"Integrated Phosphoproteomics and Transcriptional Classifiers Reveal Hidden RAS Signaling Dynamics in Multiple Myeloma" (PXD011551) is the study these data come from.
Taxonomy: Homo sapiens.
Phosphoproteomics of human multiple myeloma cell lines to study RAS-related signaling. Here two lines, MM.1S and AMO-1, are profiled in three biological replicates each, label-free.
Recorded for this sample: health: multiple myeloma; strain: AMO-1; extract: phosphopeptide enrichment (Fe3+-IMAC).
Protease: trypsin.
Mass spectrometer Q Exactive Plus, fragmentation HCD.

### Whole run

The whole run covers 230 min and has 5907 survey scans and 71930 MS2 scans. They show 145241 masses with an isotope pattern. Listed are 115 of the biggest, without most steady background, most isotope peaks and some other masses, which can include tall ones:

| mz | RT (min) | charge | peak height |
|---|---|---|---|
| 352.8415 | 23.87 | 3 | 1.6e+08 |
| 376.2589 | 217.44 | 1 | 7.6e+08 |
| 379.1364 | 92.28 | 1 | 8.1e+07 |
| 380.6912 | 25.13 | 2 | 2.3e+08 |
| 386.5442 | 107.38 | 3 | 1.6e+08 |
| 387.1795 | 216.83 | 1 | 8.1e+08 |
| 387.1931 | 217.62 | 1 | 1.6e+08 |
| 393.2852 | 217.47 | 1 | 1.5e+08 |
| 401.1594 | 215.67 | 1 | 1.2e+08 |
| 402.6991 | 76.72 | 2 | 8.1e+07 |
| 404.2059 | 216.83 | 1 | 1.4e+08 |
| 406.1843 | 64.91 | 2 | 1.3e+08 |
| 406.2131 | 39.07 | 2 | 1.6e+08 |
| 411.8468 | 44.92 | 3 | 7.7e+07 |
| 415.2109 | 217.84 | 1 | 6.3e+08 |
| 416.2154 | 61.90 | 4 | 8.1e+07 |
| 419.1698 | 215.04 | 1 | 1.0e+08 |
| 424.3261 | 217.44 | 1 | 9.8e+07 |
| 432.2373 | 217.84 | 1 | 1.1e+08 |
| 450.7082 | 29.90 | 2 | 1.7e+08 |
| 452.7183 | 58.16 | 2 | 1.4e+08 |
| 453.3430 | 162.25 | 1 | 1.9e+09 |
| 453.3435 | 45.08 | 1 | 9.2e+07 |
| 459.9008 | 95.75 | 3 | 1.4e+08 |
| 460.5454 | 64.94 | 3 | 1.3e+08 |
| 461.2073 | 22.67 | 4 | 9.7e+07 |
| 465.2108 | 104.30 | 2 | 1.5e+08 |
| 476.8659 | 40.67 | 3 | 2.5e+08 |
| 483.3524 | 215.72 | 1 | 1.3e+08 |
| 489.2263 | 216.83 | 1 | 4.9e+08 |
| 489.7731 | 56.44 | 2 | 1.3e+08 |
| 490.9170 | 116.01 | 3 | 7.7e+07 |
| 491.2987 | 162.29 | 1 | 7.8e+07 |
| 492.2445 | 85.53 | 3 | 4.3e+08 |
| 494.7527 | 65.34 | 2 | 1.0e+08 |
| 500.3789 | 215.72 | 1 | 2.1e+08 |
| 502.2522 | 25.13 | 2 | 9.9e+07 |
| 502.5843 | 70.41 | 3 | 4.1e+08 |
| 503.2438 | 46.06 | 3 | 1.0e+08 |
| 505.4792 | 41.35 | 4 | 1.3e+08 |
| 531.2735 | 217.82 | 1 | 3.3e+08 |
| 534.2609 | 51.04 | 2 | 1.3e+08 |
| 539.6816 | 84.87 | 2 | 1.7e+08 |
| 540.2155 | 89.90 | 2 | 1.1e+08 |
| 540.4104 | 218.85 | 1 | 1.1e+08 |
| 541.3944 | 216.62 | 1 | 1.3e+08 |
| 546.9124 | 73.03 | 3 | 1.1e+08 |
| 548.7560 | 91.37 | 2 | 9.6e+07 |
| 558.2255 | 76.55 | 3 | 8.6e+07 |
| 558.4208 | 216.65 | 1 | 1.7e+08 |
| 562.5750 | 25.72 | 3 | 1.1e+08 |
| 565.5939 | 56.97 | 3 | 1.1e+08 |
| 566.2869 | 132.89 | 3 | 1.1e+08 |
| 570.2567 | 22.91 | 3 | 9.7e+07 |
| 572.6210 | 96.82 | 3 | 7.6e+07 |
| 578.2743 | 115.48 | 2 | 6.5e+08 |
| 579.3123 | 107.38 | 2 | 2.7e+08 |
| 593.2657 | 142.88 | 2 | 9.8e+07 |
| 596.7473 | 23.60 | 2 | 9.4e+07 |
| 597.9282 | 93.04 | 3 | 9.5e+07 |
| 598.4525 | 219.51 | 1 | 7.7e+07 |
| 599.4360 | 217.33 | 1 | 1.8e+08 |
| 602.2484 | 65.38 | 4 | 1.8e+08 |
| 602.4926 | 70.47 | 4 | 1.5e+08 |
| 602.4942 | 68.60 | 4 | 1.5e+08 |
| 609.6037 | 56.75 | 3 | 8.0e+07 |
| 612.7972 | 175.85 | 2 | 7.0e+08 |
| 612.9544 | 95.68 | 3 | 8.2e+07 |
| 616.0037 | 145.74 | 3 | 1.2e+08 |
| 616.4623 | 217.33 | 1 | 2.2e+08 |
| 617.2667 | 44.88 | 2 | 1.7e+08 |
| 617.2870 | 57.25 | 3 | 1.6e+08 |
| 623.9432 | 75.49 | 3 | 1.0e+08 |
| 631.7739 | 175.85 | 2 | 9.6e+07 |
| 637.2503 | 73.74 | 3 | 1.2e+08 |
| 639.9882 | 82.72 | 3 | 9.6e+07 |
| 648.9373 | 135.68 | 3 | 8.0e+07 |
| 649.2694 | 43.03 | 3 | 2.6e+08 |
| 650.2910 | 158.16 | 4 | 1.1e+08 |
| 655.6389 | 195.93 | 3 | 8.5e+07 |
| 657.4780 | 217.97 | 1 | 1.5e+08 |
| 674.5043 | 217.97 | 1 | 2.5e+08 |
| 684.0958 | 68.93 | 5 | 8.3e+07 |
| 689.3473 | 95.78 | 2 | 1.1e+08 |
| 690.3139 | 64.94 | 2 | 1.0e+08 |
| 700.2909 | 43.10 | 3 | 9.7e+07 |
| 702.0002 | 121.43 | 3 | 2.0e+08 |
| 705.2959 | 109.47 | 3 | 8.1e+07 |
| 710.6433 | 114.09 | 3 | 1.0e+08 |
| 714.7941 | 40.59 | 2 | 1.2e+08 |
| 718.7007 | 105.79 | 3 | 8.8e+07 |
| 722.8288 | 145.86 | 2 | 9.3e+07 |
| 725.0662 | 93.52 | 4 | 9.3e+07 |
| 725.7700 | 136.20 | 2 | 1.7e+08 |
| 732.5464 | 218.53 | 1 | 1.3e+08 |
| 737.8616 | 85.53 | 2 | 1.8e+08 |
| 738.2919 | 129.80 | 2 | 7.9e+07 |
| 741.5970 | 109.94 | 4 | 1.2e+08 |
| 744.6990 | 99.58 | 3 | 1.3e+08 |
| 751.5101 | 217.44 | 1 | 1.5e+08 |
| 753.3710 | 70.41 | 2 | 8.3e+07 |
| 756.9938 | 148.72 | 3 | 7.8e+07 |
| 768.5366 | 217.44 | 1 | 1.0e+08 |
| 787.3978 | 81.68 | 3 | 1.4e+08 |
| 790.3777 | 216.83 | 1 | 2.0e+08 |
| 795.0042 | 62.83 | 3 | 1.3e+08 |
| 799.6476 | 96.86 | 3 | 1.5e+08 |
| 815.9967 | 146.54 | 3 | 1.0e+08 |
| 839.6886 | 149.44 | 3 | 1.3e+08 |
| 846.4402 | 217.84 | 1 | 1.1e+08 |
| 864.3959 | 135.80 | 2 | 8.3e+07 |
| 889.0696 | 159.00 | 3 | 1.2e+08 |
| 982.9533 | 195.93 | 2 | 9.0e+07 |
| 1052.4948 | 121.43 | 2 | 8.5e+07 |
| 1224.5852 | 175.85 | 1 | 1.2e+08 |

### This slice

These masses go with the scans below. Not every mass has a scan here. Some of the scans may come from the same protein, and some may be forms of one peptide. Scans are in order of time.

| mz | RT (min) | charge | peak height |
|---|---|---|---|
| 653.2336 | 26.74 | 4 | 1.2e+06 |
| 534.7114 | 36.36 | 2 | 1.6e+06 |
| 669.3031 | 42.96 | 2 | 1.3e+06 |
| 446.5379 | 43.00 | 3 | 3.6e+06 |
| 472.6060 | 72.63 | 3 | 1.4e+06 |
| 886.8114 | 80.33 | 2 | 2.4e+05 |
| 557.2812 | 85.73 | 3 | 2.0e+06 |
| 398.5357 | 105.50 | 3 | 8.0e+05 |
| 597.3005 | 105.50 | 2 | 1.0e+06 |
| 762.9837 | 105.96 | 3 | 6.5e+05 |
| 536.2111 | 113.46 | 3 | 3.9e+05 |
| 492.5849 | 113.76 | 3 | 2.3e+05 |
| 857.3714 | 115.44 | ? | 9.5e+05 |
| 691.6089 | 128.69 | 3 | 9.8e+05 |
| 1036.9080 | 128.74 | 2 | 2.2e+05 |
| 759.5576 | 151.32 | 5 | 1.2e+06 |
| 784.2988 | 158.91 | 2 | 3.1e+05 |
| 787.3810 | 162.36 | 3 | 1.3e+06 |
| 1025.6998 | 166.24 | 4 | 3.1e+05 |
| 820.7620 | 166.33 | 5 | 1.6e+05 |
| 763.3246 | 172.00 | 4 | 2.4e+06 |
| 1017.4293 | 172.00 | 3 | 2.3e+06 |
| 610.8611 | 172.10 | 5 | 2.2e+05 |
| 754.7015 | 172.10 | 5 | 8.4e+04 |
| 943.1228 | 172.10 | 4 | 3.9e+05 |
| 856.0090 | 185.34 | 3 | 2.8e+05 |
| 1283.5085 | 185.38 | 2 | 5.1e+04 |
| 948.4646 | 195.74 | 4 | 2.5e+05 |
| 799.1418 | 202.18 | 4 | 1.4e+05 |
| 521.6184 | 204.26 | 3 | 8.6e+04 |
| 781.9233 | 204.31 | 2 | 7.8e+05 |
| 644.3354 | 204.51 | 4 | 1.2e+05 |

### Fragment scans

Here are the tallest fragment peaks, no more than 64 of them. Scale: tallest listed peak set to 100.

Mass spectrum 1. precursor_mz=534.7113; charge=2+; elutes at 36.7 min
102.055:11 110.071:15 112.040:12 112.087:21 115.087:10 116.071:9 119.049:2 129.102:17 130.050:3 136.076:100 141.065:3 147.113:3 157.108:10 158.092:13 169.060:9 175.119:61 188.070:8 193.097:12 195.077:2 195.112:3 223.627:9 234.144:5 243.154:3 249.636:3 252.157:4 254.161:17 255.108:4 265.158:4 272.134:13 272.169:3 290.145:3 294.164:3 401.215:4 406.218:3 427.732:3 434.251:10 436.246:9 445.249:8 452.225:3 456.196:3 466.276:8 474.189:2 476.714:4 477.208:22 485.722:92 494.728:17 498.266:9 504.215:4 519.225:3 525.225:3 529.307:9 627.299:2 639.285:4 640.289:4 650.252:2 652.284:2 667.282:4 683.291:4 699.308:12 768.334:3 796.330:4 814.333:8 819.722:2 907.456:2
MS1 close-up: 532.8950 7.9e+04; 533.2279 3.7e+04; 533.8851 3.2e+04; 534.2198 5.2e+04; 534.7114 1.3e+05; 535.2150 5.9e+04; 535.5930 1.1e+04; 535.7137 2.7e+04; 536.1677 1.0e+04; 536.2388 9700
Candidates, best first:
1) RDYS(+79.97)YER (0.65)
From: Protein PRRC2A (PRRC2A, P48634), if the peptide is right
Ions assigned: imm(Y) at 136.076; parent-H3PO4++ at 485.722; y1 at 175.119; imm(R-NH3) at 112.087; b2 at 272.134; y1-NH3 at 158.092; y5-H3PO4 at 699.308; imm(E) at 102.055; y1-H2O at 157.108; y6-H3PO4 at 814.333; b4-H3PO4 at 504.215; b5-H3PO4 at 667.282; b6-H3PO4 at 796.330; b2-NH3 at 255.108

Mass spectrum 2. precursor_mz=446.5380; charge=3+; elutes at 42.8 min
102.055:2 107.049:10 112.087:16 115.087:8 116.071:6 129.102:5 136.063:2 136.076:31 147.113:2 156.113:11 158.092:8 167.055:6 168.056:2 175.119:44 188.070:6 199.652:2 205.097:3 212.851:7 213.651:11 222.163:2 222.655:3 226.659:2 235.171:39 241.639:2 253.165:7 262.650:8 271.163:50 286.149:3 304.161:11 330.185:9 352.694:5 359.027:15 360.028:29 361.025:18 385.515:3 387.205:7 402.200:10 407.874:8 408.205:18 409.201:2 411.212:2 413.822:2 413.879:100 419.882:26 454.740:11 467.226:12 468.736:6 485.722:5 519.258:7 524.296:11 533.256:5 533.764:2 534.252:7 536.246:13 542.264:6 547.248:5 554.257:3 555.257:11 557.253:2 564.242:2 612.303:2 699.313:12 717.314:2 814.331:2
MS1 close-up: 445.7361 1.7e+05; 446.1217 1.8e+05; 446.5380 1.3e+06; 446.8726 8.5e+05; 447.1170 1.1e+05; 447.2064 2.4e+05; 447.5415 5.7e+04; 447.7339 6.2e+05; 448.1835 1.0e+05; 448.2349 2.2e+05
Candidates, best first:
1) LRRDYS(+79.97)YER (0.99)
From: Protein PRRC2A (PRRC2A, P48634)
Ions assigned: parent-H3PO4+++ at 413.879; b4++ at 271.163; y1 at 175.119; imm(Y) at 136.076; imm(R-NH3) at 112.087; y4-H3PO4 at 536.246; y3 at 467.226; y5-H3PO4 at 699.313; y2 at 304.161; b4-NH3 at 524.296; b3++ at 213.651; y1-NH3 at 158.092; b4-NH3++ at 262.650; b6-H3PO4++ at 387.205; b2-NH3 at 253.165; b7-H3PO4++ at 468.736; b8-H3PO4++ at 533.256; b5++ at 352.694; y7-H3PO4++ at 485.722; y2-H2O at 286.149; imm(E) at 102.055; y6-H3PO4 at 814.331

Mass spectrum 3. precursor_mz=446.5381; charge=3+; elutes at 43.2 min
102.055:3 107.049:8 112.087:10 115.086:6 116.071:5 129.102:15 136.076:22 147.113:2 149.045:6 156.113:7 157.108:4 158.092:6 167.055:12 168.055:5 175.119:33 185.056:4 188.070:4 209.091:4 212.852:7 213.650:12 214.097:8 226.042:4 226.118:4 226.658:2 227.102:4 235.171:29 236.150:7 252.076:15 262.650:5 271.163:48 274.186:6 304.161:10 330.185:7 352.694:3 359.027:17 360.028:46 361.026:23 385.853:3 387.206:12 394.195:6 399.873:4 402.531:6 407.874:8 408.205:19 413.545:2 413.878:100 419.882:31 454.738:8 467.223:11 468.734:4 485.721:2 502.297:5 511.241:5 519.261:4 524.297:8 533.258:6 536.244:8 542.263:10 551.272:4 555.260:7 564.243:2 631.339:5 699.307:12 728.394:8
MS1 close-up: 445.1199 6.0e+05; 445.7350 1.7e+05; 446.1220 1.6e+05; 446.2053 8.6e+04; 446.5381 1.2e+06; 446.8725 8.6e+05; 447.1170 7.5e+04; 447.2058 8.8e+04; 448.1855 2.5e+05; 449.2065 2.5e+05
Same precursor as scan 2 and at about the same time. Recurring here: that scan's b3++, b4++, b5++, y1, y2 and y3.
Candidates, best first:
1) LRRDYS(+79.97)YER (0.99)
From: Protein PRRC2A (PRRC2A, P48634)
Ions assigned: parent-H3PO4+++ at 413.878; b4++ at 271.163; y1 at 175.119; imm(Y) at 136.076; y5-H3PO4 at 699.307; b3++ at 213.650; b6-H3PO4++ at 387.206; y3 at 467.223; imm(R-NH3) at 112.087; y2 at 304.161; b4-NH3 at 524.297; y4-H3PO4 at 536.244; b8-H3PO4++ at 533.258; y1-NH3 at 158.092; b4-NH3++ at 262.650; b7-H3PO4++ at 468.734; y1-H2O at 157.108; b5++ at 352.694; imm(E) at 102.055; y7-H3PO4++ at 485.721

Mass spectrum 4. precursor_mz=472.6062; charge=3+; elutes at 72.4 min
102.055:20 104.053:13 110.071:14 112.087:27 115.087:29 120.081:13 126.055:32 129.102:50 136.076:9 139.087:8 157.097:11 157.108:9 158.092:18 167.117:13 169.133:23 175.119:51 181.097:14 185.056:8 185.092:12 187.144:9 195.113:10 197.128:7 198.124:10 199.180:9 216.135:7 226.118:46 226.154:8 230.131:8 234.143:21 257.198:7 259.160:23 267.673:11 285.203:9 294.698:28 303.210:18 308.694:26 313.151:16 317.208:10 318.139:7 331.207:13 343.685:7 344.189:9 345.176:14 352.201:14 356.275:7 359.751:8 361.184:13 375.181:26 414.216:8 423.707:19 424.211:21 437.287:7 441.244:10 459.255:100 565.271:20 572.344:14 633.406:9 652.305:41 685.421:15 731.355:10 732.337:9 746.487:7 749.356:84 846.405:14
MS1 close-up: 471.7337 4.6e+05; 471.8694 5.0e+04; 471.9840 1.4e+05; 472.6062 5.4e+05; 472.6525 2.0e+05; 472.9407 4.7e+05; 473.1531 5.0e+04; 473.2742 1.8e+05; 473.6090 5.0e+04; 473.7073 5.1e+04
Candidates, best first:
1) KKPT(+79.97)PVLLPQSK (0.99)
From: Translocation protein SEC63 homolog (SEC63, Q9UGP8)
Ions assigned: y4 at 459.255; b2++ at 129.102; y2 at 234.143; internal PQS at 313.151; y6 at 685.421; y5 at 572.344; y3-NH3 at 345.176; b5-H3PO4++ at 267.673; b6-H3PO4++ at 317.208; y4-H2O at 441.244; y3-H2O at 344.189; b6-H3PO4 at 633.406; y4++ at 230.131; b4-H3PO4 at 437.287; b7-H3PO4 at 746.487; b2 at 257.198; y2-H2O at 216.135

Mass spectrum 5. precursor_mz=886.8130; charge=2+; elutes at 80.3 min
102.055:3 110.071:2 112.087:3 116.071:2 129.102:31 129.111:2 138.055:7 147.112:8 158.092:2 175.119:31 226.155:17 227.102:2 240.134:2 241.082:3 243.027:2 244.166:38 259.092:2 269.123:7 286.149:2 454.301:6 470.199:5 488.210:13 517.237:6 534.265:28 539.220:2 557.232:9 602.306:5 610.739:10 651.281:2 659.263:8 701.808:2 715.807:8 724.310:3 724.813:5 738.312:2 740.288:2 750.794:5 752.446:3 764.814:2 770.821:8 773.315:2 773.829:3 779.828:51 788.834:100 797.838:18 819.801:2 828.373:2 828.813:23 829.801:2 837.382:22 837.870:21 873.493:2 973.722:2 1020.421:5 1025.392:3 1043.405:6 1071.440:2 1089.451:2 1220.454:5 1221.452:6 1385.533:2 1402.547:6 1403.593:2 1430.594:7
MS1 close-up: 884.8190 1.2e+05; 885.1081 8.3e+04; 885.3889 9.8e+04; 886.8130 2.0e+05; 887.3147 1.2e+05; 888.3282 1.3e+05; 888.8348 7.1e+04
Candidates, best first:
1) ERSDS(+79.97)GGS(+79.97)SSEPFDR (0.75)
2) ERSDS(+79.97)GGSSS(+79.97)EPFDR (0.10)
3) ERSDS(+79.97)GGSS(+79.97)SEPFDR (0.10)
From: Protein PRRC2A (PRRC2A, P48634)
Ions assigned under the best match: y1 at 175.119; y4 at 534.265; y7 at 837.382; b4 at 488.210; b5-H3PO4 at 557.232; b2-NH3 at 269.123; y4-NH3 at 517.237; b4-H2O at 470.199; a1 at 102.055; imm(R-NH3) at 112.087; y1-NH3 at 158.092; b2 at 286.149

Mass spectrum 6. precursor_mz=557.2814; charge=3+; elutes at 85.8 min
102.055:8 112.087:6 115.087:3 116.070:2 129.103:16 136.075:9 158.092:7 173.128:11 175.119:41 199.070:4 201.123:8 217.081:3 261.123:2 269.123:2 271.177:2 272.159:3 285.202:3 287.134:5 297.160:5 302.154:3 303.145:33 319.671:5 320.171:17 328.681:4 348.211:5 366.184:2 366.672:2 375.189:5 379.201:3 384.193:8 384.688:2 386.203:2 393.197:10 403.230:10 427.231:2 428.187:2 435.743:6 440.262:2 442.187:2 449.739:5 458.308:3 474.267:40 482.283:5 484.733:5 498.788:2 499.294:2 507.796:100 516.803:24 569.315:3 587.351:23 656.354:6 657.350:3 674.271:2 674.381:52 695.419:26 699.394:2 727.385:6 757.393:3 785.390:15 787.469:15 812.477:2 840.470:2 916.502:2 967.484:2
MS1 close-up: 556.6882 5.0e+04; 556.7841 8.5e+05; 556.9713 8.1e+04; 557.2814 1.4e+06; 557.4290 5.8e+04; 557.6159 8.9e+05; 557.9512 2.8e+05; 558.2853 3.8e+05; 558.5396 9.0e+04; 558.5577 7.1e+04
Candidates, best first:
1) RKQS(+79.97)SSEISLAVER (0.45)
2) RKQSS(+79.97)SEISLAVER (0.30)
3) RKQSSS(+79.97)EISLAVER (0.25)
From: Protein PRRC2A (PRRC2A, P48634)
Ions assigned under the best match: y6 at 674.381; y1 at 175.119; y4 at 474.267; y5 at 587.351; y7 at 787.469; b7-H3PO4 at 785.390; internal IS-CO at 173.128; y3 at 403.230; b7-H3PO4++ at 393.197; internal IS at 201.123; imm(E) at 102.055; y1-NH3 at 158.092; imm(R-NH3) at 112.087; b6-H3PO4 at 656.354; y2-NH3 at 287.134; b8-H3PO4++ at 449.739; b4-H3PO4 at 482.283; internal SE-H2O at 199.070; b6-H3PO4++ at 328.681; internal SE at 217.081; y6-NH3 at 657.350; b5-H3PO4 at 569.315; b2 at 285.202; internal SLA at 272.159; y8 at 916.502; b7++ at 442.187; y3-NH3 at 386.203

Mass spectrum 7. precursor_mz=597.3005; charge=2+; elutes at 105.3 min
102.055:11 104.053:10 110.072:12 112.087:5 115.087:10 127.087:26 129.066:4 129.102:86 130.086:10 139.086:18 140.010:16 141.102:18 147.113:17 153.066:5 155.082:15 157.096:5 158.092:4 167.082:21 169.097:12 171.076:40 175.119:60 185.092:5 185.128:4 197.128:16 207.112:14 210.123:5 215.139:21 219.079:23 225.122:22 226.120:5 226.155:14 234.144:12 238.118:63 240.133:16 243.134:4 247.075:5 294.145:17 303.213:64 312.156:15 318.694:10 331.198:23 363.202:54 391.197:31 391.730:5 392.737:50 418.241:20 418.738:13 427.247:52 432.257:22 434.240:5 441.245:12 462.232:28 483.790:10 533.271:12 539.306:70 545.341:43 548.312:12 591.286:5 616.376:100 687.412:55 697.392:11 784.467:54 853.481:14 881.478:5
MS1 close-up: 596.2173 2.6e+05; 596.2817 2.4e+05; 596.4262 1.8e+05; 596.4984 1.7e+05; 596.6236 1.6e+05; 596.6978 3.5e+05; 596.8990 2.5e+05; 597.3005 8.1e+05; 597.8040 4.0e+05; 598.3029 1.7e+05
Candidates, best first:
1) ELS(+79.97)PAALEKR (0.99)
From: Surfeit locus protein 6 (SURF6, O75683)
Ions assigned: y5 at 616.376; y2 at 303.213; y1 at 175.119; y6 at 687.412; y7 at 784.467; y8-H3PO4++ at 427.247; y7++ at 392.737; y4 at 545.341; y3 at 432.257; b2-H2O at 225.122; a2 at 215.139; internal PA-CO at 141.102; internal PAA at 240.133; b3-H3PO4 at 312.156; y8-H3PO4 at 853.481; internal PA at 169.097; parent-H3PO4++ at 548.312; a1 at 102.055; y9-H3PO4++ at 483.790; imm(R-NH3) at 112.087; internal AL at 185.128; y1-NH3 at 158.092; b2 at 243.134

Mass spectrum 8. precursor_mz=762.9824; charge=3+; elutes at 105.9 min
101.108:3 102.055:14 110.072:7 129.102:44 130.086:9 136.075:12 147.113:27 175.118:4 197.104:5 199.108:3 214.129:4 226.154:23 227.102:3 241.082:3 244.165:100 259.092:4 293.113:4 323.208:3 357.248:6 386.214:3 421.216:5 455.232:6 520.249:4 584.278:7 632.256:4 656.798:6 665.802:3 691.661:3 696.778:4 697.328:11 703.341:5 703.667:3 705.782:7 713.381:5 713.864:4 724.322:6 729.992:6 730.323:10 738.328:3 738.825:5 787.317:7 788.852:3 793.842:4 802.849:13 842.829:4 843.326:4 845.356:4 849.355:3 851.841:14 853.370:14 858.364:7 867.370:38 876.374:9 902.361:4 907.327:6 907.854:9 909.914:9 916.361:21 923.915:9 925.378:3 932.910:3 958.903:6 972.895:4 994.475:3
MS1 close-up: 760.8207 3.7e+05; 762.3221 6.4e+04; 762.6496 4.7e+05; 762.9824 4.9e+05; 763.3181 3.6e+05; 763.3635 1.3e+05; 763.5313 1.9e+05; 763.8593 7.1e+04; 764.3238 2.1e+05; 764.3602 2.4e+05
Candidates, best first:
1) GRTAS(+79.97)ETRSEGSEY(+79.97)EEIPK isolated at M+1 (0.40)
2) GRTASETRSEGS(+79.97)EY(+79.97)EEIPK isolated at M+1 (0.15)
3) GRTASET(+79.97)RS(+79.97)EGSEYEEIPK isolated at M+1 (0.10)
4) GRTASETRS(+79.97)EGSEY(+79.97)EEIPK isolated at M+1 (0.10)
From: Protein PRRC2A (PRRC2A, P48634), if the peptide is right
Ions assigned under the best match: y2 at 244.165; y1-H2O at 129.102; y14++ at 867.370; y1 at 147.113; y2-H2O at 226.154; b16-H3PO4++ at 916.361; b15-H3PO4++ at 851.841; imm(E) at 102.055; y13++ at 802.849; imm(Y) at 136.075; parent-H3PO4+++ iso1 at 730.323; y1-NH3 at 130.086; b6-H3PO4 at 584.278; b13-H2O++ at 705.782; y6 at 858.364; b14-H3PO4++ at 787.317; parent-H3PO4+++ at 729.992; y3 at 357.248; b5-H3PO4 at 455.232; b2-NH3 at 197.104; b8-H3PO4++ at 421.216; b17-H3PO4++ at 972.895; y13-H2O++ at 793.842; internal EE at 259.092; b2 at 214.129; imm(K) at 101.108; b4 at 386.214; internal EE-H2O at 241.082; b13-H3PO4++ at 665.802

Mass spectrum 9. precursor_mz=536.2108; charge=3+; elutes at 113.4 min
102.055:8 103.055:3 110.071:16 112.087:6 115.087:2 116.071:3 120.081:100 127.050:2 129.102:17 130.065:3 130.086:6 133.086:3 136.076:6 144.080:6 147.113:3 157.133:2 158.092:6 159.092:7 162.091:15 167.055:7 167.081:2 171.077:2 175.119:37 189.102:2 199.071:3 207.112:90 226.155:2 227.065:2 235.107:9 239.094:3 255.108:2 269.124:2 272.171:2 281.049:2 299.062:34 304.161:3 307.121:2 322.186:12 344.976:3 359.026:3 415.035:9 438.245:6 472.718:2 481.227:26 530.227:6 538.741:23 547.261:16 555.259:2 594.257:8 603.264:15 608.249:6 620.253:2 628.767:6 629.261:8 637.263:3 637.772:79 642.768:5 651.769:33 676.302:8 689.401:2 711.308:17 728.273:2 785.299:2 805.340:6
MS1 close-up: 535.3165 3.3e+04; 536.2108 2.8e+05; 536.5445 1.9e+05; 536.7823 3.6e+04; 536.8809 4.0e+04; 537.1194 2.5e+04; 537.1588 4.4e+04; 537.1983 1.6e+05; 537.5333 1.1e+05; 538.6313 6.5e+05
Candidates, best first:
1) SFS(+79.97)EDREEGWER (0.99)
From: Microtubule-associated serine/threonine-protein kinase 3 (MAST3, O60307)
Ions assigned: imm(F) at 120.081; a2 at 207.112; y10-H3PO4++ at 637.772; y1 at 175.119; y7++ at 481.227; y8++ at 538.741; y11-H3PO4++ at 711.308; y4 at 547.261; y9++ at 603.264; b2 at 235.107; y5 at 676.302; imm(E) at 102.055; y9-H2O++ at 594.257; imm(W) at 159.092; imm(R-NH3) at 112.087; y6 at 805.340; y1-NH3 at 158.092; y2 at 304.161; y7-NH3++ at 472.718

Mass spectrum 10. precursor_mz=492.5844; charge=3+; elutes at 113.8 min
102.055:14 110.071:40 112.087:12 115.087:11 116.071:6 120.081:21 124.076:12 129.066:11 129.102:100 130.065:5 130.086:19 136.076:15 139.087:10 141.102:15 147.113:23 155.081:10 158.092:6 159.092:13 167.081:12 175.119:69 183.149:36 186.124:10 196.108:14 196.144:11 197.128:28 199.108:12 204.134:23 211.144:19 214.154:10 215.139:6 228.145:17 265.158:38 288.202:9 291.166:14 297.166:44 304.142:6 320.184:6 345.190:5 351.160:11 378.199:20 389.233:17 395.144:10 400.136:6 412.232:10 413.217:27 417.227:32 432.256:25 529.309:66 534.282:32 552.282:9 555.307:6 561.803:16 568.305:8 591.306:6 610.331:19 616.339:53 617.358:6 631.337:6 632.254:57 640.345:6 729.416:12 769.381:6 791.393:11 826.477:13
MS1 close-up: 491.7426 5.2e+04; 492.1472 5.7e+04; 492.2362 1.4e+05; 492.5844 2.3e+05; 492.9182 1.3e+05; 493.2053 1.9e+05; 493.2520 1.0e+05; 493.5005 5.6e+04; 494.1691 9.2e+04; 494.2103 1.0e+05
Candidates, best first:
1) RAS(+79.97)PGTPLSPGSLR (0.99)
From: Solute carrier organic anion transporter family member 4A1 (SLCO4A1, Q96BD0)
Ions assigned: y1 at 175.119; y5 at 529.309; b6-H2O at 632.254; y6 at 616.339; b3-H3PO4 at 297.166; y5++ at 265.158; y4 at 432.256; b2 at 228.145; y8 at 826.477; imm(R-NH3) at 112.087; b3 at 395.144; y2 at 288.202; y1-NH3 at 158.092

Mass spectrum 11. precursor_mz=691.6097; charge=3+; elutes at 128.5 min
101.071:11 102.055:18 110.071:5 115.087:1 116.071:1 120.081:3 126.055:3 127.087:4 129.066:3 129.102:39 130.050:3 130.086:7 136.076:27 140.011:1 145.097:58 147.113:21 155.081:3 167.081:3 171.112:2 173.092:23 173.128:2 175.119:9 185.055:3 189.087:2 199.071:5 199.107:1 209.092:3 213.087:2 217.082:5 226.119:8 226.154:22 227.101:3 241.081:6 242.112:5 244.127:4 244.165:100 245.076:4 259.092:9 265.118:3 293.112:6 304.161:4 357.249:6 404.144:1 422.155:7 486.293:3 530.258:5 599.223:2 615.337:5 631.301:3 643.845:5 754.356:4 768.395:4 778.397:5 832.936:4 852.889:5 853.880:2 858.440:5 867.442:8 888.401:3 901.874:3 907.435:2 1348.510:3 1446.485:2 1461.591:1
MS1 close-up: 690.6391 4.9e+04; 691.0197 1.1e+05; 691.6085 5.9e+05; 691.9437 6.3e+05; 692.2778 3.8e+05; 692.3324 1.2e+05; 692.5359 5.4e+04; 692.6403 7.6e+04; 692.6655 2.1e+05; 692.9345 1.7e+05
Candidates, best first:
1) TAS(+79.97)ETRSEGS(+79.97)EYEEIPK (0.40)
2) TAS(+79.97)ETRS(+79.97)EGSEYEEIPK (0.25)
3) TASETRS(+79.97)EGS(+79.97)EYEEIPK (0.15)
4) TAS(+79.97)ET(+79.97)RSEGSEYEEIPK (0.10)
From: Protein PRRC2A (PRRC2A, P48634)
Ions assigned under the best match: y2 at 244.165; a2 at 145.097; y1-H2O at 129.102; imm(Y) at 136.076; b2 at 173.092; y2-H2O at 226.154; y1 at 147.113; imm(E) at 102.055; internal EE at 259.092; internal EYE at 422.155; y1-NH3 at 130.086; internal EE-H2O at 241.081; y3 at 357.249; internal EY at 293.112; internal SE at 217.082; internal SE-H2O at 199.071; y6 at 778.397; b3-H3PO4 at 242.112; y5 at 615.337; internal EY-CO at 265.118; y15-H3PO4++ at 901.874; b2-H2O at 155.081; y4 at 486.293; b11-H3PO4++ at 599.223; internal SE-CO at 189.087; y7 at 907.435; internal EYE-H2O at 404.144

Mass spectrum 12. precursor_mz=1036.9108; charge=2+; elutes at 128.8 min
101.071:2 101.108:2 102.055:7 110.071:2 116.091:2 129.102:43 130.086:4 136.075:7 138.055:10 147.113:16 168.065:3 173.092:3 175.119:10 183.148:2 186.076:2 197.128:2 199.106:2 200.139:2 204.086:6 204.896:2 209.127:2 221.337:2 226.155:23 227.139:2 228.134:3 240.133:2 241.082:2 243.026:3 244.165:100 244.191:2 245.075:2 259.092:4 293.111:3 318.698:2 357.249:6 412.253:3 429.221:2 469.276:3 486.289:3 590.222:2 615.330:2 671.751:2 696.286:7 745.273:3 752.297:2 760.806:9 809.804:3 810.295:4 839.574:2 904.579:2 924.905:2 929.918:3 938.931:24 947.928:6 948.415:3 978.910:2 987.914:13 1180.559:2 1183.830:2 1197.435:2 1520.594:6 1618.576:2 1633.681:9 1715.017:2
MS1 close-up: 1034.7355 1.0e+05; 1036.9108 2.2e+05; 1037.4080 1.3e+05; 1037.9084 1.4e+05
Candidates, best first:
1) TAS(+79.97)ETRSEGS(+79.97)EYEEIPK (0.25)
2) TASETRS(+79.97)EGS(+79.97)EYEEIPK (0.20)
3) TAS(+79.97)ETRS(+79.97)EGSEYEEIPK (0.15)
4) TASET(+79.97)RSEGS(+79.97)EYEEIPK (0.10)
From: Protein PRRC2A (PRRC2A, P48634), if the peptide is right
Ions assigned under the best match: y2 at 244.165; y1-H2O at 129.102; y2-H2O at 226.155; y1 at 147.113; parent-H3PO4++ at 987.914; imm(E) at 102.055; imm(Y) at 136.075; y3 at 357.249; internal EE at 259.092; y1-NH3 at 130.086; b13-H3PO4++ at 745.273; b14-H3PO4++ at 809.804; y4 at 486.289; b2 at 173.092; internal EY at 293.111; b14-H3PO4 at 1618.576; b11-H3PO4 at 1197.435; y5 at 615.330; y2-NH3 at 227.139; internal EE-H2O at 241.082; imm(K) at 101.108

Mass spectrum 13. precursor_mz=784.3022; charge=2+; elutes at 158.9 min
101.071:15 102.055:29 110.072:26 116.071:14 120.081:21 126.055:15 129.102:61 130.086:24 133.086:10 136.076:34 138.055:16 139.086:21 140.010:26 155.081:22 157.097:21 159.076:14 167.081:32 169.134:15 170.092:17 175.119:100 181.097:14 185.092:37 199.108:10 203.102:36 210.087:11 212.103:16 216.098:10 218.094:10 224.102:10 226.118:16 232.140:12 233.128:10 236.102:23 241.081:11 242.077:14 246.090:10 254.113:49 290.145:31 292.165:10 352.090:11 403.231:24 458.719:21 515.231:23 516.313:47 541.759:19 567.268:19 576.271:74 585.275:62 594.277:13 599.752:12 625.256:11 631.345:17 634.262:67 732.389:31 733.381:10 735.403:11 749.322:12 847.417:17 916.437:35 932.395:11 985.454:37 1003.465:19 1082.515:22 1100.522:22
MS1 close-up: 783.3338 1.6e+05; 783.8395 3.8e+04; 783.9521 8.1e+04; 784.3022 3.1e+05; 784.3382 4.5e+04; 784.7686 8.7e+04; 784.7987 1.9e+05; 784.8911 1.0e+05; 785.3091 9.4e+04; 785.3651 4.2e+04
Candidates, best first:
1) TTS(+79.97)PSS(+79.97)DTDLLDR (0.90)
From: PHD finger protein 12 (PHF12, Q96QT6)
Ions assigned: y1 at 175.119; y11-H3PO4++ at 634.262; y4 at 516.313; b2-H2O at 185.092; b2 at 203.102; y8-H3PO4 at 916.437; y2 at 290.145; y6 at 732.389; y3 at 403.231; y10-H3PO4 at 1100.522; y8-H3PO4++ at 458.719; y9-H3PO4 at 1003.465; y7 at 847.417; y5 at 631.345; y10++ at 599.752; b3-H2O at 352.090

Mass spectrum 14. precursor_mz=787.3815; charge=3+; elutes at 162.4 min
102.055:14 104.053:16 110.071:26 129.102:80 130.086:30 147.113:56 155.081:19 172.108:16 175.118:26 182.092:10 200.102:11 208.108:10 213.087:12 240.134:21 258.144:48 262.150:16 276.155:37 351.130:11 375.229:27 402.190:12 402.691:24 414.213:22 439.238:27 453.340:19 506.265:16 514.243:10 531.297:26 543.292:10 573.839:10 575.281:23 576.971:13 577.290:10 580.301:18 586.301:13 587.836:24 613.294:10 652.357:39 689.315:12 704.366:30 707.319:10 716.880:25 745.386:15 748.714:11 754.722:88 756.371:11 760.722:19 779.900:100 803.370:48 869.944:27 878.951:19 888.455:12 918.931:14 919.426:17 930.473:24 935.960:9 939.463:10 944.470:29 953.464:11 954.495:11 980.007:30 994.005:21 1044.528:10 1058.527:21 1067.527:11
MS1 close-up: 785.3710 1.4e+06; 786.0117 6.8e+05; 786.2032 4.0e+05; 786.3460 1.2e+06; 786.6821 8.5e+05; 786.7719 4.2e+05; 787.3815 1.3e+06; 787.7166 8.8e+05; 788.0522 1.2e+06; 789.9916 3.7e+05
Candidates, best first:
1) RRPGPSPEALLEEGS(+79.97)PTMVEK (0.99)
From: Anoctamin-8 (ANO8, Q9HCE9)
Ions assigned: b15-H3PO4++ at 779.900; parent-H3PO4+++ at 754.722; y1-H2O at 129.102; y1 at 147.113; y2-H2O at 258.144; b12++ at 652.357; y2 at 276.155; y1-NH3 at 130.086; y6 at 704.366; b18-H3PO4++ at 944.470; y3 at 375.229; b8++ at 439.238; b10++ at 531.297; b13++ at 716.880; b11++ at 587.836; b19-H3PO4++ at 994.005; b20-H3PO4++ at 1058.527; internal PG at 155.081; b17-H3PO4++ at 878.951; b17-NH3++ at 919.426; imm(M) at 104.053; y4 at 506.265; b14++ at 745.386; imm(E) at 102.055; b17-H2O++ at 918.931

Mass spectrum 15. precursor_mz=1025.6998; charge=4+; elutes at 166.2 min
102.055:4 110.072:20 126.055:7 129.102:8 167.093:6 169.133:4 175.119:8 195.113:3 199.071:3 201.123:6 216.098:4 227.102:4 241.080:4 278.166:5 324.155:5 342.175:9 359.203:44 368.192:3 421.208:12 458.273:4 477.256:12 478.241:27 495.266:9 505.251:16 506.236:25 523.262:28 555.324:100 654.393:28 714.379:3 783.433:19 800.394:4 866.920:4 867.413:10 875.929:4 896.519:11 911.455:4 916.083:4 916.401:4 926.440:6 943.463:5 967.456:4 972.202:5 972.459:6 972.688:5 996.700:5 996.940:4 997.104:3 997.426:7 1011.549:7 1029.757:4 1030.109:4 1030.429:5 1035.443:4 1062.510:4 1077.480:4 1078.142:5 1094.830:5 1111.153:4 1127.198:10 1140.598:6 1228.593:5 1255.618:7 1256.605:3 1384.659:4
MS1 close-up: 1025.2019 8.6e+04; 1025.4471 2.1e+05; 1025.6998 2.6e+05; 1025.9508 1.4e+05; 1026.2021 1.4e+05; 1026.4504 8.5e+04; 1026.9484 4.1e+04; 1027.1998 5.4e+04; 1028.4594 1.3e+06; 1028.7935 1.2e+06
Candidates, best first:
1) QSLGHPPPEPGPDRVADAKGDS(+79.97)ES(+79.97)EEDEDLEVPVPSR isolated at M+2 (0.90)
From: cAMP-dependent protein kinase type II-alpha regulatory subunit (PRKAR2A, P13861)
Ions assigned: y5 at 555.324; y3 at 359.203; y6 at 654.393; b5 at 523.262; b5-NH3 at 506.236; imm(H) at 110.072; y7 at 783.433; b5-H2O at 505.251; internal PPPE at 421.208; y8 at 896.519; b17-NH3++ at 867.413; a5 at 495.266; y3-NH3 at 342.175; y1 at 175.119; y11 at 1255.618; y9 at 1011.549; y10 at 1140.598; b9-NH3 at 926.440; internal SL at 201.123; internal PPE at 324.155; y5++ at 278.166; b9 at 943.463; b18++ at 911.455; y12 at 1384.659; y4 at 458.273; b17++ at 875.929; imm(E) at 102.055; b2 at 216.098; internal PE at 227.102; b17-H2O++ at 866.920; internal PP at 195.113; b2-NH3 at 199.071; b4-H2O at 368.192

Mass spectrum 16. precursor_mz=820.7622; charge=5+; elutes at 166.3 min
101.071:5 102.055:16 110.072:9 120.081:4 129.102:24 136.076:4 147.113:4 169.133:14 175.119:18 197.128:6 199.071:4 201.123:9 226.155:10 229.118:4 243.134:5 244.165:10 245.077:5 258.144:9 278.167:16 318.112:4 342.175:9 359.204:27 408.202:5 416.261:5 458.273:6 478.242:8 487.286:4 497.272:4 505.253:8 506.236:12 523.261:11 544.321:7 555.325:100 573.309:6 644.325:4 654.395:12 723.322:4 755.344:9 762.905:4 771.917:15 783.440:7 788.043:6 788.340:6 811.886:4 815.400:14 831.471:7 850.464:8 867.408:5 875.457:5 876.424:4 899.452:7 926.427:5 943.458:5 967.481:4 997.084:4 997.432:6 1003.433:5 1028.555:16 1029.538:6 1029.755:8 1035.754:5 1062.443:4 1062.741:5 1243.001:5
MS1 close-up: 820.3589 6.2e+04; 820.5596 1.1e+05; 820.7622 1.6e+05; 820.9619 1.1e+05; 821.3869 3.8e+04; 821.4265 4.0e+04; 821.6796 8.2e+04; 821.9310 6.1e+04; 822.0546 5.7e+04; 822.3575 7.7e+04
Candidates, best first:
1) QSLGHPPPEPGPDRVADAKGDS(+79.97)ES(+79.97)EEDEDLEVPVPSR isolated at M+2 (0.90)
From: cAMP-dependent protein kinase type II-alpha regulatory subunit (PRKAR2A, P13861)
Ions assigned: y5 at 555.325; y3 at 359.204; y1 at 175.119; y5++ at 278.167; imm(E) at 102.055; internal VP-CO at 169.133; y6 at 654.395; b5-NH3 at 506.236; b5 at 523.261; internal SL at 201.123; internal SLG at 258.144; y3-NH3 at 342.175; imm(H) at 110.072; b5-H2O at 505.253; b28+++ at 1029.755; y7 at 783.440; internal VP at 197.128; y4 at 458.273; b9 at 943.458; internal LE at 243.134; b17-NH3++ at 867.408; a1 at 101.071; internal ED at 245.077; y9-H2O++ at 497.272; internal DL at 229.118; b2-NH3 at 199.071

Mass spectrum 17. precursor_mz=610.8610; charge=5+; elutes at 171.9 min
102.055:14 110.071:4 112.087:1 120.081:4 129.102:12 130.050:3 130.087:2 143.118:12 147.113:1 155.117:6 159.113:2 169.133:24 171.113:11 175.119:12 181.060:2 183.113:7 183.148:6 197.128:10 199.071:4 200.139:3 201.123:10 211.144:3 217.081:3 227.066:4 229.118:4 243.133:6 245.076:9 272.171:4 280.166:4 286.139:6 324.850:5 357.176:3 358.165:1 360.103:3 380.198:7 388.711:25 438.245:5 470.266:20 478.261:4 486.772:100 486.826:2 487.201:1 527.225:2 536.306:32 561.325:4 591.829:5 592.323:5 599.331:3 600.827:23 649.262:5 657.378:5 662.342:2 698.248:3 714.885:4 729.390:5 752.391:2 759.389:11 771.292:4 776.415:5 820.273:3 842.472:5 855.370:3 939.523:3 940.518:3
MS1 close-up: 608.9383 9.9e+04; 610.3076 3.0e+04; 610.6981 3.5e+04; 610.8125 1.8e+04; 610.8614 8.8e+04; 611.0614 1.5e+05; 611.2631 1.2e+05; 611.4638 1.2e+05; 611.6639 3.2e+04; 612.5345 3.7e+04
Candidates, best first:
1) VADAKGDS(+79.97)ES(+79.97)EEDEDLEVPVPSRFNR (0.99)
From: cAMP-dependent protein kinase type II-alpha regulatory subunit (PRKAR2A, P13861)
Ions assigned: y8++ at 486.772; y9++ at 536.306; y6++ at 388.711; internal VP-CO at 169.133; y10++ at 600.827; imm(E) at 102.055; a2 at 143.118; y1 at 175.119; y6-NH3 at 759.389; b2 at 171.113; internal DL-CO at 201.123; internal VP at 197.128; internal ED at 245.076; y6-NH3++ at 380.198; internal LE at 243.133; b3 at 286.139; y6 at 776.415; y7++ at 438.245; y8+++ at 324.850; internal DL at 229.118; imm(F) at 120.081; y12++ at 714.885; y8-NH3++ at 478.261; internal ED-H2O at 227.066; b13-H3PO4++ at 698.248; internal DED at 360.103; internal ED-CO at 217.081; b4 at 357.176; internal AK at 200.139; y5-NH3 at 662.342; internal EDLE at 487.201; imm(R-NH3) at 112.087

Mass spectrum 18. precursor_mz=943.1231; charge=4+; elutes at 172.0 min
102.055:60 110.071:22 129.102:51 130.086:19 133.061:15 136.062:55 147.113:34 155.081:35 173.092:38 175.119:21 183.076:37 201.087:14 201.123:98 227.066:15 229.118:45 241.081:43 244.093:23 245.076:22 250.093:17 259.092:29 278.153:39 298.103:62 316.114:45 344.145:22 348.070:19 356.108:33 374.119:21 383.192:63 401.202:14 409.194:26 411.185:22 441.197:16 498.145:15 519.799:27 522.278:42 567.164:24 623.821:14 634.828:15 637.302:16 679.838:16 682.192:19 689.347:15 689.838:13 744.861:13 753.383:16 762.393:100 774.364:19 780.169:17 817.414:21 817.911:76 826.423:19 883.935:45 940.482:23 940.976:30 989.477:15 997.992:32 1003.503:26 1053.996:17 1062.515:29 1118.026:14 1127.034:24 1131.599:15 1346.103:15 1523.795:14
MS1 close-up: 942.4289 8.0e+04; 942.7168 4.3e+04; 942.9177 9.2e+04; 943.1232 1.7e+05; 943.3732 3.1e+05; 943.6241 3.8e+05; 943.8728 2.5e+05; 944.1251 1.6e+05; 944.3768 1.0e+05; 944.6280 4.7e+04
Candidates, best first:
1) EADIDS(+79.97)S(+79.97)DES(+79.97)DIEEDIDQPSAHKTKHDLMMK (0.90)
From: Cleavage and polyadenylation specificity factor subunit 2 (CPSF2, Q9P2I0)
Ions assigned: y13++ at 762.393; internal DI-CO at 201.123; y14-NH3++ at 817.911; b3-H2O at 298.103; a1 at 102.055; y1-H2O at 129.102; b3 at 316.114; internal DI at 229.118; y15++ at 883.935; internal EE-H2O at 241.081; y4 at 522.278; y2 at 278.153; a2 at 173.092; b2-H2O at 183.076; y1 at 147.113; internal EED-H2O at 356.108; y17++ at 997.992; y16++ iso1 at 940.976; internal EE at 259.092; y18++ at 1062.515; y8 at 1003.503; y3 at 409.194; y19++ at 1127.034; internal DQ at 244.093; y16++ at 940.482; b4-H2O at 411.185; internal DID at 344.145; internal DE at 245.076; imm(H) at 110.071; y14-H2O++ at 817.414; internal EED at 374.119; y1-NH3 at 130.086; y6 at 774.364; y14++ at 826.423; y18-NH3++ at 1053.996; y13-H2O++ at 753.383; y5 at 637.302; internal DE-H2O at 227.066; y17-NH3++ at 989.477; y9 at 1131.599; y10++ at 634.828; y19-H2O++ at 1118.026; b2 at 201.087

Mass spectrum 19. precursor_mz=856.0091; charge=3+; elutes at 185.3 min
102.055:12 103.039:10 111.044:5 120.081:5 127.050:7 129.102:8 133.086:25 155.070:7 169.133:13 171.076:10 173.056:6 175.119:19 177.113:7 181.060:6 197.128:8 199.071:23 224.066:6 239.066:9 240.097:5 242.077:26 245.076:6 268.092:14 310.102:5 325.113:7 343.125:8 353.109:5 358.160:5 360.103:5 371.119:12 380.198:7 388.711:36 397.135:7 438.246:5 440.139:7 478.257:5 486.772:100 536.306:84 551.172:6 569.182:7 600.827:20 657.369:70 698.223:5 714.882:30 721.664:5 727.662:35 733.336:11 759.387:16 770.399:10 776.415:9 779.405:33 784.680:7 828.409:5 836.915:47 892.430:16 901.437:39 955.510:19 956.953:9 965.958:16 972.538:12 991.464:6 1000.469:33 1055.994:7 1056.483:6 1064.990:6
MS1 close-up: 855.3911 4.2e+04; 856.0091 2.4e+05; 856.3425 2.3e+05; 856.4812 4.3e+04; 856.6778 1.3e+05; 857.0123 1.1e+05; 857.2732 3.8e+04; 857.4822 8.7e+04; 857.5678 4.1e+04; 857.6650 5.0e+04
Compared with scan 17, the neutral mass is about 484.26 Da lighter. The peaks in common include that scan's y1, y6, y6++, y7++, y8++, y9++, y10++ and y12++.
Candidates, best first:
1) GDS(+79.97)ES(+79.97)EEDEDLEVPVPSRFNR (0.99)
From: cAMP-dependent protein kinase type II-alpha regulatory subunit (PRKAR2A, P13861)
Ions assigned: y8++ at 486.772; y9++ at 536.306; y11++ at 657.369; y14++ at 836.915; y15++ at 901.437; y6++ at 388.711; y17-H3PO4++ at 1000.469; y13++ at 779.405; y12++ at 714.882; b3-H3PO4 at 242.077; y10++ at 600.827; y8-NH3 at 955.510; y1 at 175.119; y16++ at 965.958; y15-H2O++ at 892.430; y6-NH3 at 759.387; internal VP-CO at 169.133; b4-H3PO4 at 371.119; imm(E) at 102.055; y8 at 972.538; y13-H2O++ at 770.399; y16-H2O++ at 956.953; y6 at 776.415; internal VP at 197.128; y6-NH3++ at 380.198; internal ED at 245.076; b2 at 173.056; y18-H3PO4++ at 1064.990; imm(F) at 120.081; internal EDL at 358.160; y8-NH3++ at 478.257; y7++ at 438.246; y14-NH3++ at 828.409; internal DED at 360.103

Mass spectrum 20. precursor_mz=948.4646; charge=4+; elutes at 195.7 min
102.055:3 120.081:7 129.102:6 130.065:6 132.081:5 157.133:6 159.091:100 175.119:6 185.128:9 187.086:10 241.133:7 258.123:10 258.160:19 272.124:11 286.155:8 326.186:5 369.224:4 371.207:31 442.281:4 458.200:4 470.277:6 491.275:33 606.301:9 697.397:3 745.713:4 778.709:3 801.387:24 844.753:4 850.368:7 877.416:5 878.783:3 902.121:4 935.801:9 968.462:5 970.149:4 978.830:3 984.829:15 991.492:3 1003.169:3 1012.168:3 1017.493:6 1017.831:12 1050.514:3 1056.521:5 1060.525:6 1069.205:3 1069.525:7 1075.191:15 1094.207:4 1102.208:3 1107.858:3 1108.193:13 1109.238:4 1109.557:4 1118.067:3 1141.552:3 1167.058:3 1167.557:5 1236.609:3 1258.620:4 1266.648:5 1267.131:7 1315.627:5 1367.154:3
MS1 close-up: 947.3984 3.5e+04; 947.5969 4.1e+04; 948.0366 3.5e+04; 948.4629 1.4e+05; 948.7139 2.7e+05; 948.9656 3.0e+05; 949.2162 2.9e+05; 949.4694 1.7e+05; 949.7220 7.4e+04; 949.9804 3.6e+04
Candidates, best first:
1) LAWVGDVFTATPAEPRPLTS(+79.97)PLRQAADEDDKGMR (0.80)
2) LAWVGDVFTATPAEPRPLT(+79.97)SPLRQAADEDDKGMR (0.10)
From: Protein PRRC2A (PRRC2A, P48634)
Ions assigned under the best match: imm(W) at 159.091; y4 at 491.275; b3 at 371.207; y14++ at 801.387; internal WV-CO at 258.160; y27+++ iso1 at 1017.831; internal VGD at 272.124; internal AW at 258.123; b2 at 185.128; y5 at 606.301; internal WV at 286.155; y7 at 850.368; imm(F) at 120.081; y1 at 175.119; a2 at 157.133; y27+++ at 1017.493; b4 at 470.277; y26+++ at 968.462; y23+++ at 877.416; y23++ at 1315.627; y20++ iso1 at 1167.557; a4 at 442.281; internal WVGD at 458.200; y18-H3PO4++ at 991.492; y28+++ at 1050.514; y30+++ at 1107.858; y20-H3PO4++ at 1118.067; y20++ at 1167.058; imm(E) at 102.055

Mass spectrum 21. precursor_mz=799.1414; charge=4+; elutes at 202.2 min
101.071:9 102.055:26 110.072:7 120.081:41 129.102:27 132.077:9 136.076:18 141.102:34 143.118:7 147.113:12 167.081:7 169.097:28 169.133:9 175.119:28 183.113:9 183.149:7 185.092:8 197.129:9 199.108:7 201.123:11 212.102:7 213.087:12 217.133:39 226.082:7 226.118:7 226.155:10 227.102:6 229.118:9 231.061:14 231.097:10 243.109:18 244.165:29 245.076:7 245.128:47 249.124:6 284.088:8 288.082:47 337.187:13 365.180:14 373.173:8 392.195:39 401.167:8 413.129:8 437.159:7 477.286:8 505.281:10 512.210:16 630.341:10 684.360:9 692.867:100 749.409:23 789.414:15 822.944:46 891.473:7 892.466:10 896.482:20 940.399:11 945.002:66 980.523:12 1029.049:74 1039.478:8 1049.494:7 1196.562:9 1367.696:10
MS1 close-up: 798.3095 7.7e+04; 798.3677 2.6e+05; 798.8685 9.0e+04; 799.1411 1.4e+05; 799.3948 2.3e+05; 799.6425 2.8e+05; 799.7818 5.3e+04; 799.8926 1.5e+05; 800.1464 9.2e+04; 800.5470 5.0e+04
Candidates, best first:
1) NQGET(+79.97)PTTEVPAPFFLPASLSANNTPTRR (0.80)
From: Cell division cycle protein 23 homolog (CDC23, Q9UJX2), if the peptide is right
Ions assigned: y13++ at 692.867; y19++ at 1029.049; y17++ at 945.002; internal PF at 245.128; y15++ at 822.944; imm(F) at 120.081; internal PFF at 392.195; internal PF-CO at 217.133; internal PA-CO at 141.102; internal PA at 169.097; y1 at 175.119; imm(E) at 102.055; y14++ at 749.409; y16++ at 896.482; b2 at 243.109; b5-H3PO4 at 512.210; internal TE-H2O at 213.087; y18++ at 980.523; b9-H3PO4 at 940.399; internal SL at 201.123; y17+++ at 630.341; internal TE at 231.097; internal PFFL at 505.281; y13-NH3 at 1367.696; internal VP-CO at 169.133; internal EV at 229.118; internal VP at 197.129; imm(Q) at 101.071; y13-NH3++ at 684.360; internal SL-H2O at 183.113; b10-H3PO4 at 1039.478; internal PT at 199.108; b2-NH3 at 226.082

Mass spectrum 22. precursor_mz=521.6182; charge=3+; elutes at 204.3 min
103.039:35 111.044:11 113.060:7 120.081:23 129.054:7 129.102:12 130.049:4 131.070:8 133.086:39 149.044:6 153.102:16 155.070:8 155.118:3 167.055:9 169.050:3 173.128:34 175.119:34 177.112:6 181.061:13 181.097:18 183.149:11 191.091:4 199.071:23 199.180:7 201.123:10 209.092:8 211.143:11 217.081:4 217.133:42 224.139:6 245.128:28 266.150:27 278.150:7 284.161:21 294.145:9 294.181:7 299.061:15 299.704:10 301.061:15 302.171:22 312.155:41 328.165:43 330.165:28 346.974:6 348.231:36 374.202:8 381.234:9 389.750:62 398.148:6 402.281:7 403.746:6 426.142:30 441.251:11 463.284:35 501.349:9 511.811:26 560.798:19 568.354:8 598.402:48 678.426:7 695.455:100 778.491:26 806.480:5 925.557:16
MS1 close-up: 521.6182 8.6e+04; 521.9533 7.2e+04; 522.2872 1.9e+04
Candidates, best first:
1) (+42.01)-SSILPFT(+79.97)PPVVKR (0.99)
From: Mothers against decapentaplegic homolog 2 (SMAD2, Q15796)
Ions assigned: y6 at 695.455; y7-H3PO4++ at 389.750; y5 at 598.402; internal PF-CO at 217.133; b3-H2O at 312.155; y6++ at 348.231; y8-H3PO4++ at 463.284; internal SI-CO at 173.128; y1 at 175.119; internal PFT(+79.97) at 426.142; b3 at 330.165; internal PF at 245.128; y9-H3PO4++ at 511.811; y7-H3PO4 at 778.491; imm(F) at 120.081; b2-H2O at 199.071; a3 at 302.171; y9++ at 560.798; y8-H3PO4 at 925.557; internal LP-CO at 183.149; internal LP at 211.143; internal SI at 201.123; y5++ at 299.704; y4 at 501.349; y10-H3PO4++ at 568.354; internal PPV at 294.181; y3 at 402.281; y6-NH3 at 678.426; b2 at 217.081; b1 at 130.049

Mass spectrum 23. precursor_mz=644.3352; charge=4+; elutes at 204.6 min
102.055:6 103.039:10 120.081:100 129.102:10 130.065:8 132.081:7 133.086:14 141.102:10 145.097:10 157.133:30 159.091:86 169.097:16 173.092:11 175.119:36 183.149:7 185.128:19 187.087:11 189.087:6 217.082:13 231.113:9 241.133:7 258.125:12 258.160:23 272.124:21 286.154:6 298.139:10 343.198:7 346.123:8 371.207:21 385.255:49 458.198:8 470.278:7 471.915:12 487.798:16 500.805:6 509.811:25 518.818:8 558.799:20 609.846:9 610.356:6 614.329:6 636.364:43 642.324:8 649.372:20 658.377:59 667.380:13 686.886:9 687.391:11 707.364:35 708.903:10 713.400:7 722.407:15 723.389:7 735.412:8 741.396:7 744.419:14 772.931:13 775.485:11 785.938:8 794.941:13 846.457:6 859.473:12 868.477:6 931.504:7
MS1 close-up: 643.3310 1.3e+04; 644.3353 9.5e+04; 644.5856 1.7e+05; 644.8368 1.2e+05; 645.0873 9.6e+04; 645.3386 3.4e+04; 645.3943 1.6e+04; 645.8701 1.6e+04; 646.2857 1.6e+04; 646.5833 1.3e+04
Candidates, best first:
1) LAWVGDVFTATPAEPRPLTS(+79.97)PLR (0.80)
2) LAWVGDVFTATPAEPRPLT(+79.97)SPLR (0.15)
From: Protein PRRC2A (PRRC2A, P48634)
Ions assigned under the best match: imm(F) at 120.081; imm(W) at 159.091; y12-H3PO4++ at 658.377; y3 at 385.255; y1 at 175.119; y12++ at 707.364; a2 at 157.133; y9-H3PO4++ at 509.811; internal WV-CO at 258.160; b3 at 371.207; internal VGD at 272.124; y9++ at 558.799; b2 at 185.128; internal PA at 169.097; y14-H3PO4++ at 744.419; y15-H3PO4++ at 794.941; y12+++ at 471.915; internal AW at 258.125; internal TA at 173.092; y13-H3PO4++ at 708.903; internal TA-CO at 145.097; internal PAE at 298.139; internal PA-CO at 141.102; y11-H3PO4++ at 609.846; b6 at 642.324; b7 at 741.396; b4 at 470.278; a7 at 713.400; b7-H2O at 723.389; a6 at 614.329; internal WV at 286.154; imm(E) at 102.055; y16-H3PO4++ at 868.477

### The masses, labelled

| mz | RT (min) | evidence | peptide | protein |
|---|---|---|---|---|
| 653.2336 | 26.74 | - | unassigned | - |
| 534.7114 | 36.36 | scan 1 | RDYS(+79.97)YER (uncertain) | PRRC2A, if the peptide is right |
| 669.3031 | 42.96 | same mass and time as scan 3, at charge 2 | LRRDYS(+79.97)YER | PRRC2A |
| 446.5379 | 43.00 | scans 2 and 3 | LRRDYS(+79.97)YER | PRRC2A |
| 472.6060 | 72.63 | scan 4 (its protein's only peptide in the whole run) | KKPT(+79.97)PVLLPQSK | SEC63 (rests on one peptide) |
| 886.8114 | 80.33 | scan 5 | ERSDS(+79.97)GGS(+79.97)SSEPFDR (site uncertain) | PRRC2A |
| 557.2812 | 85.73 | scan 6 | RKQS(+79.97)SSEISLAVER (site uncertain) | PRRC2A |
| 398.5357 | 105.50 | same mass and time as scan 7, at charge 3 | ELS(+79.97)PAALEKR | SURF6 |
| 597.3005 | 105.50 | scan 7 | ELS(+79.97)PAALEKR | SURF6 |
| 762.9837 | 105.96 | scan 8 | GRTAS(+79.97)ETRSEGSEY(+79.97)EEIPK isolated at M+1 (only a guess) | PRRC2A, if the peptide is right |
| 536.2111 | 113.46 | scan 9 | SFS(+79.97)EDREEGWER | MAST3 |
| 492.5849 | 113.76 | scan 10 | RAS(+79.97)PGTPLSPGSLR | SLCO4A1 |
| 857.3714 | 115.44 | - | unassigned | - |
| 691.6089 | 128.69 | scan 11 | TAS(+79.97)ETRSEGS(+79.97)EYEEIPK (site uncertain) | PRRC2A |
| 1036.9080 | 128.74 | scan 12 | TAS(+79.97)ETRSEGS(+79.97)EYEEIPK (only a guess) | PRRC2A, if the peptide is right |
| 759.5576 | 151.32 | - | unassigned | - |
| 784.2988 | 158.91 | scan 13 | TTS(+79.97)PSS(+79.97)DTDLLDR | PHF12 |
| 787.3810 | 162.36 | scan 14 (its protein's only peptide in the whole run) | RRPGPSPEALLEEGS(+79.97)PTMVEK | ANO8 (rests on one peptide) |
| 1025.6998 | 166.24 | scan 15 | QSLGHPPPEPGPDRVADAKGDS(+79.97)ES(+79.97)EEDEDLEVPVPSR isolated at M+2 | PRKAR2A |
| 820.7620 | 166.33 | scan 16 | QSLGHPPPEPGPDRVADAKGDS(+79.97)ES(+79.97)EEDEDLEVPVPSR isolated at M+2 | PRKAR2A |
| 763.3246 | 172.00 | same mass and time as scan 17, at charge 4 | VADAKGDS(+79.97)ES(+79.97)EEDEDLEVPVPSRFNR | PRKAR2A |
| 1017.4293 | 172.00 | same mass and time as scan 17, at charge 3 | VADAKGDS(+79.97)ES(+79.97)EEDEDLEVPVPSRFNR | PRKAR2A |
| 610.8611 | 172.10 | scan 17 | VADAKGDS(+79.97)ES(+79.97)EEDEDLEVPVPSRFNR | PRKAR2A |
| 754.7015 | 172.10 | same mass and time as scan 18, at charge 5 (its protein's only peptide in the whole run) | EADIDS(+79.97)S(+79.97)DES(+79.97)DIEEDIDQPSAHKTKHDLMMK | CPSF2 (rests on one peptide) |
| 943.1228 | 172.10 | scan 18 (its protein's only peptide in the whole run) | EADIDS(+79.97)S(+79.97)DES(+79.97)DIEEDIDQPSAHKTKHDLMMK | CPSF2 (rests on one peptide) |
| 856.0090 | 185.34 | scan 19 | GDS(+79.97)ES(+79.97)EEDEDLEVPVPSRFNR | PRKAR2A |
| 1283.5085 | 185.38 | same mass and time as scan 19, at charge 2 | GDS(+79.97)ES(+79.97)EEDEDLEVPVPSRFNR | PRKAR2A |
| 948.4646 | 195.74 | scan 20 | LAWVGDVFTATPAEPRPLTS(+79.97)PLRQAADEDDKGMR (site uncertain) | PRRC2A |
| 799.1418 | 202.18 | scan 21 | NQGET(+79.97)PTTEVPAPFFLPASLSANNTPTRR (uncertain) | CDC23, if the peptide is right |
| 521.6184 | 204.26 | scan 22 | (+42.01)-SSILPFT(+79.97)PPVVKR | SMAD2 |
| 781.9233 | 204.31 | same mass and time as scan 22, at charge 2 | (+42.01)-SSILPFT(+79.97)PPVVKR | SMAD2 |
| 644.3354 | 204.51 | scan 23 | LAWVGDVFTATPAEPRPLTS(+79.97)PLR (site uncertain) | PRRC2A |

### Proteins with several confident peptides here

- Scans 2, 3, 5, 6, 11, 20 and 23: 6 peptides of Protein PRRC2A (PRRC2A, P48634). These scans cover residues 453-466, 757-771, 789-822, 1009-1017 and 1083-1099 of its 2157 residues. Scans 1, 8 and 12 may belong here too.
- Scans 15, 16, 17 and 19: 3 peptides of cAMP-dependent protein kinase type II-alpha regulatory subunit (PRKAR2A, P13861). These scans cover residues 57-96 of its 404 residues.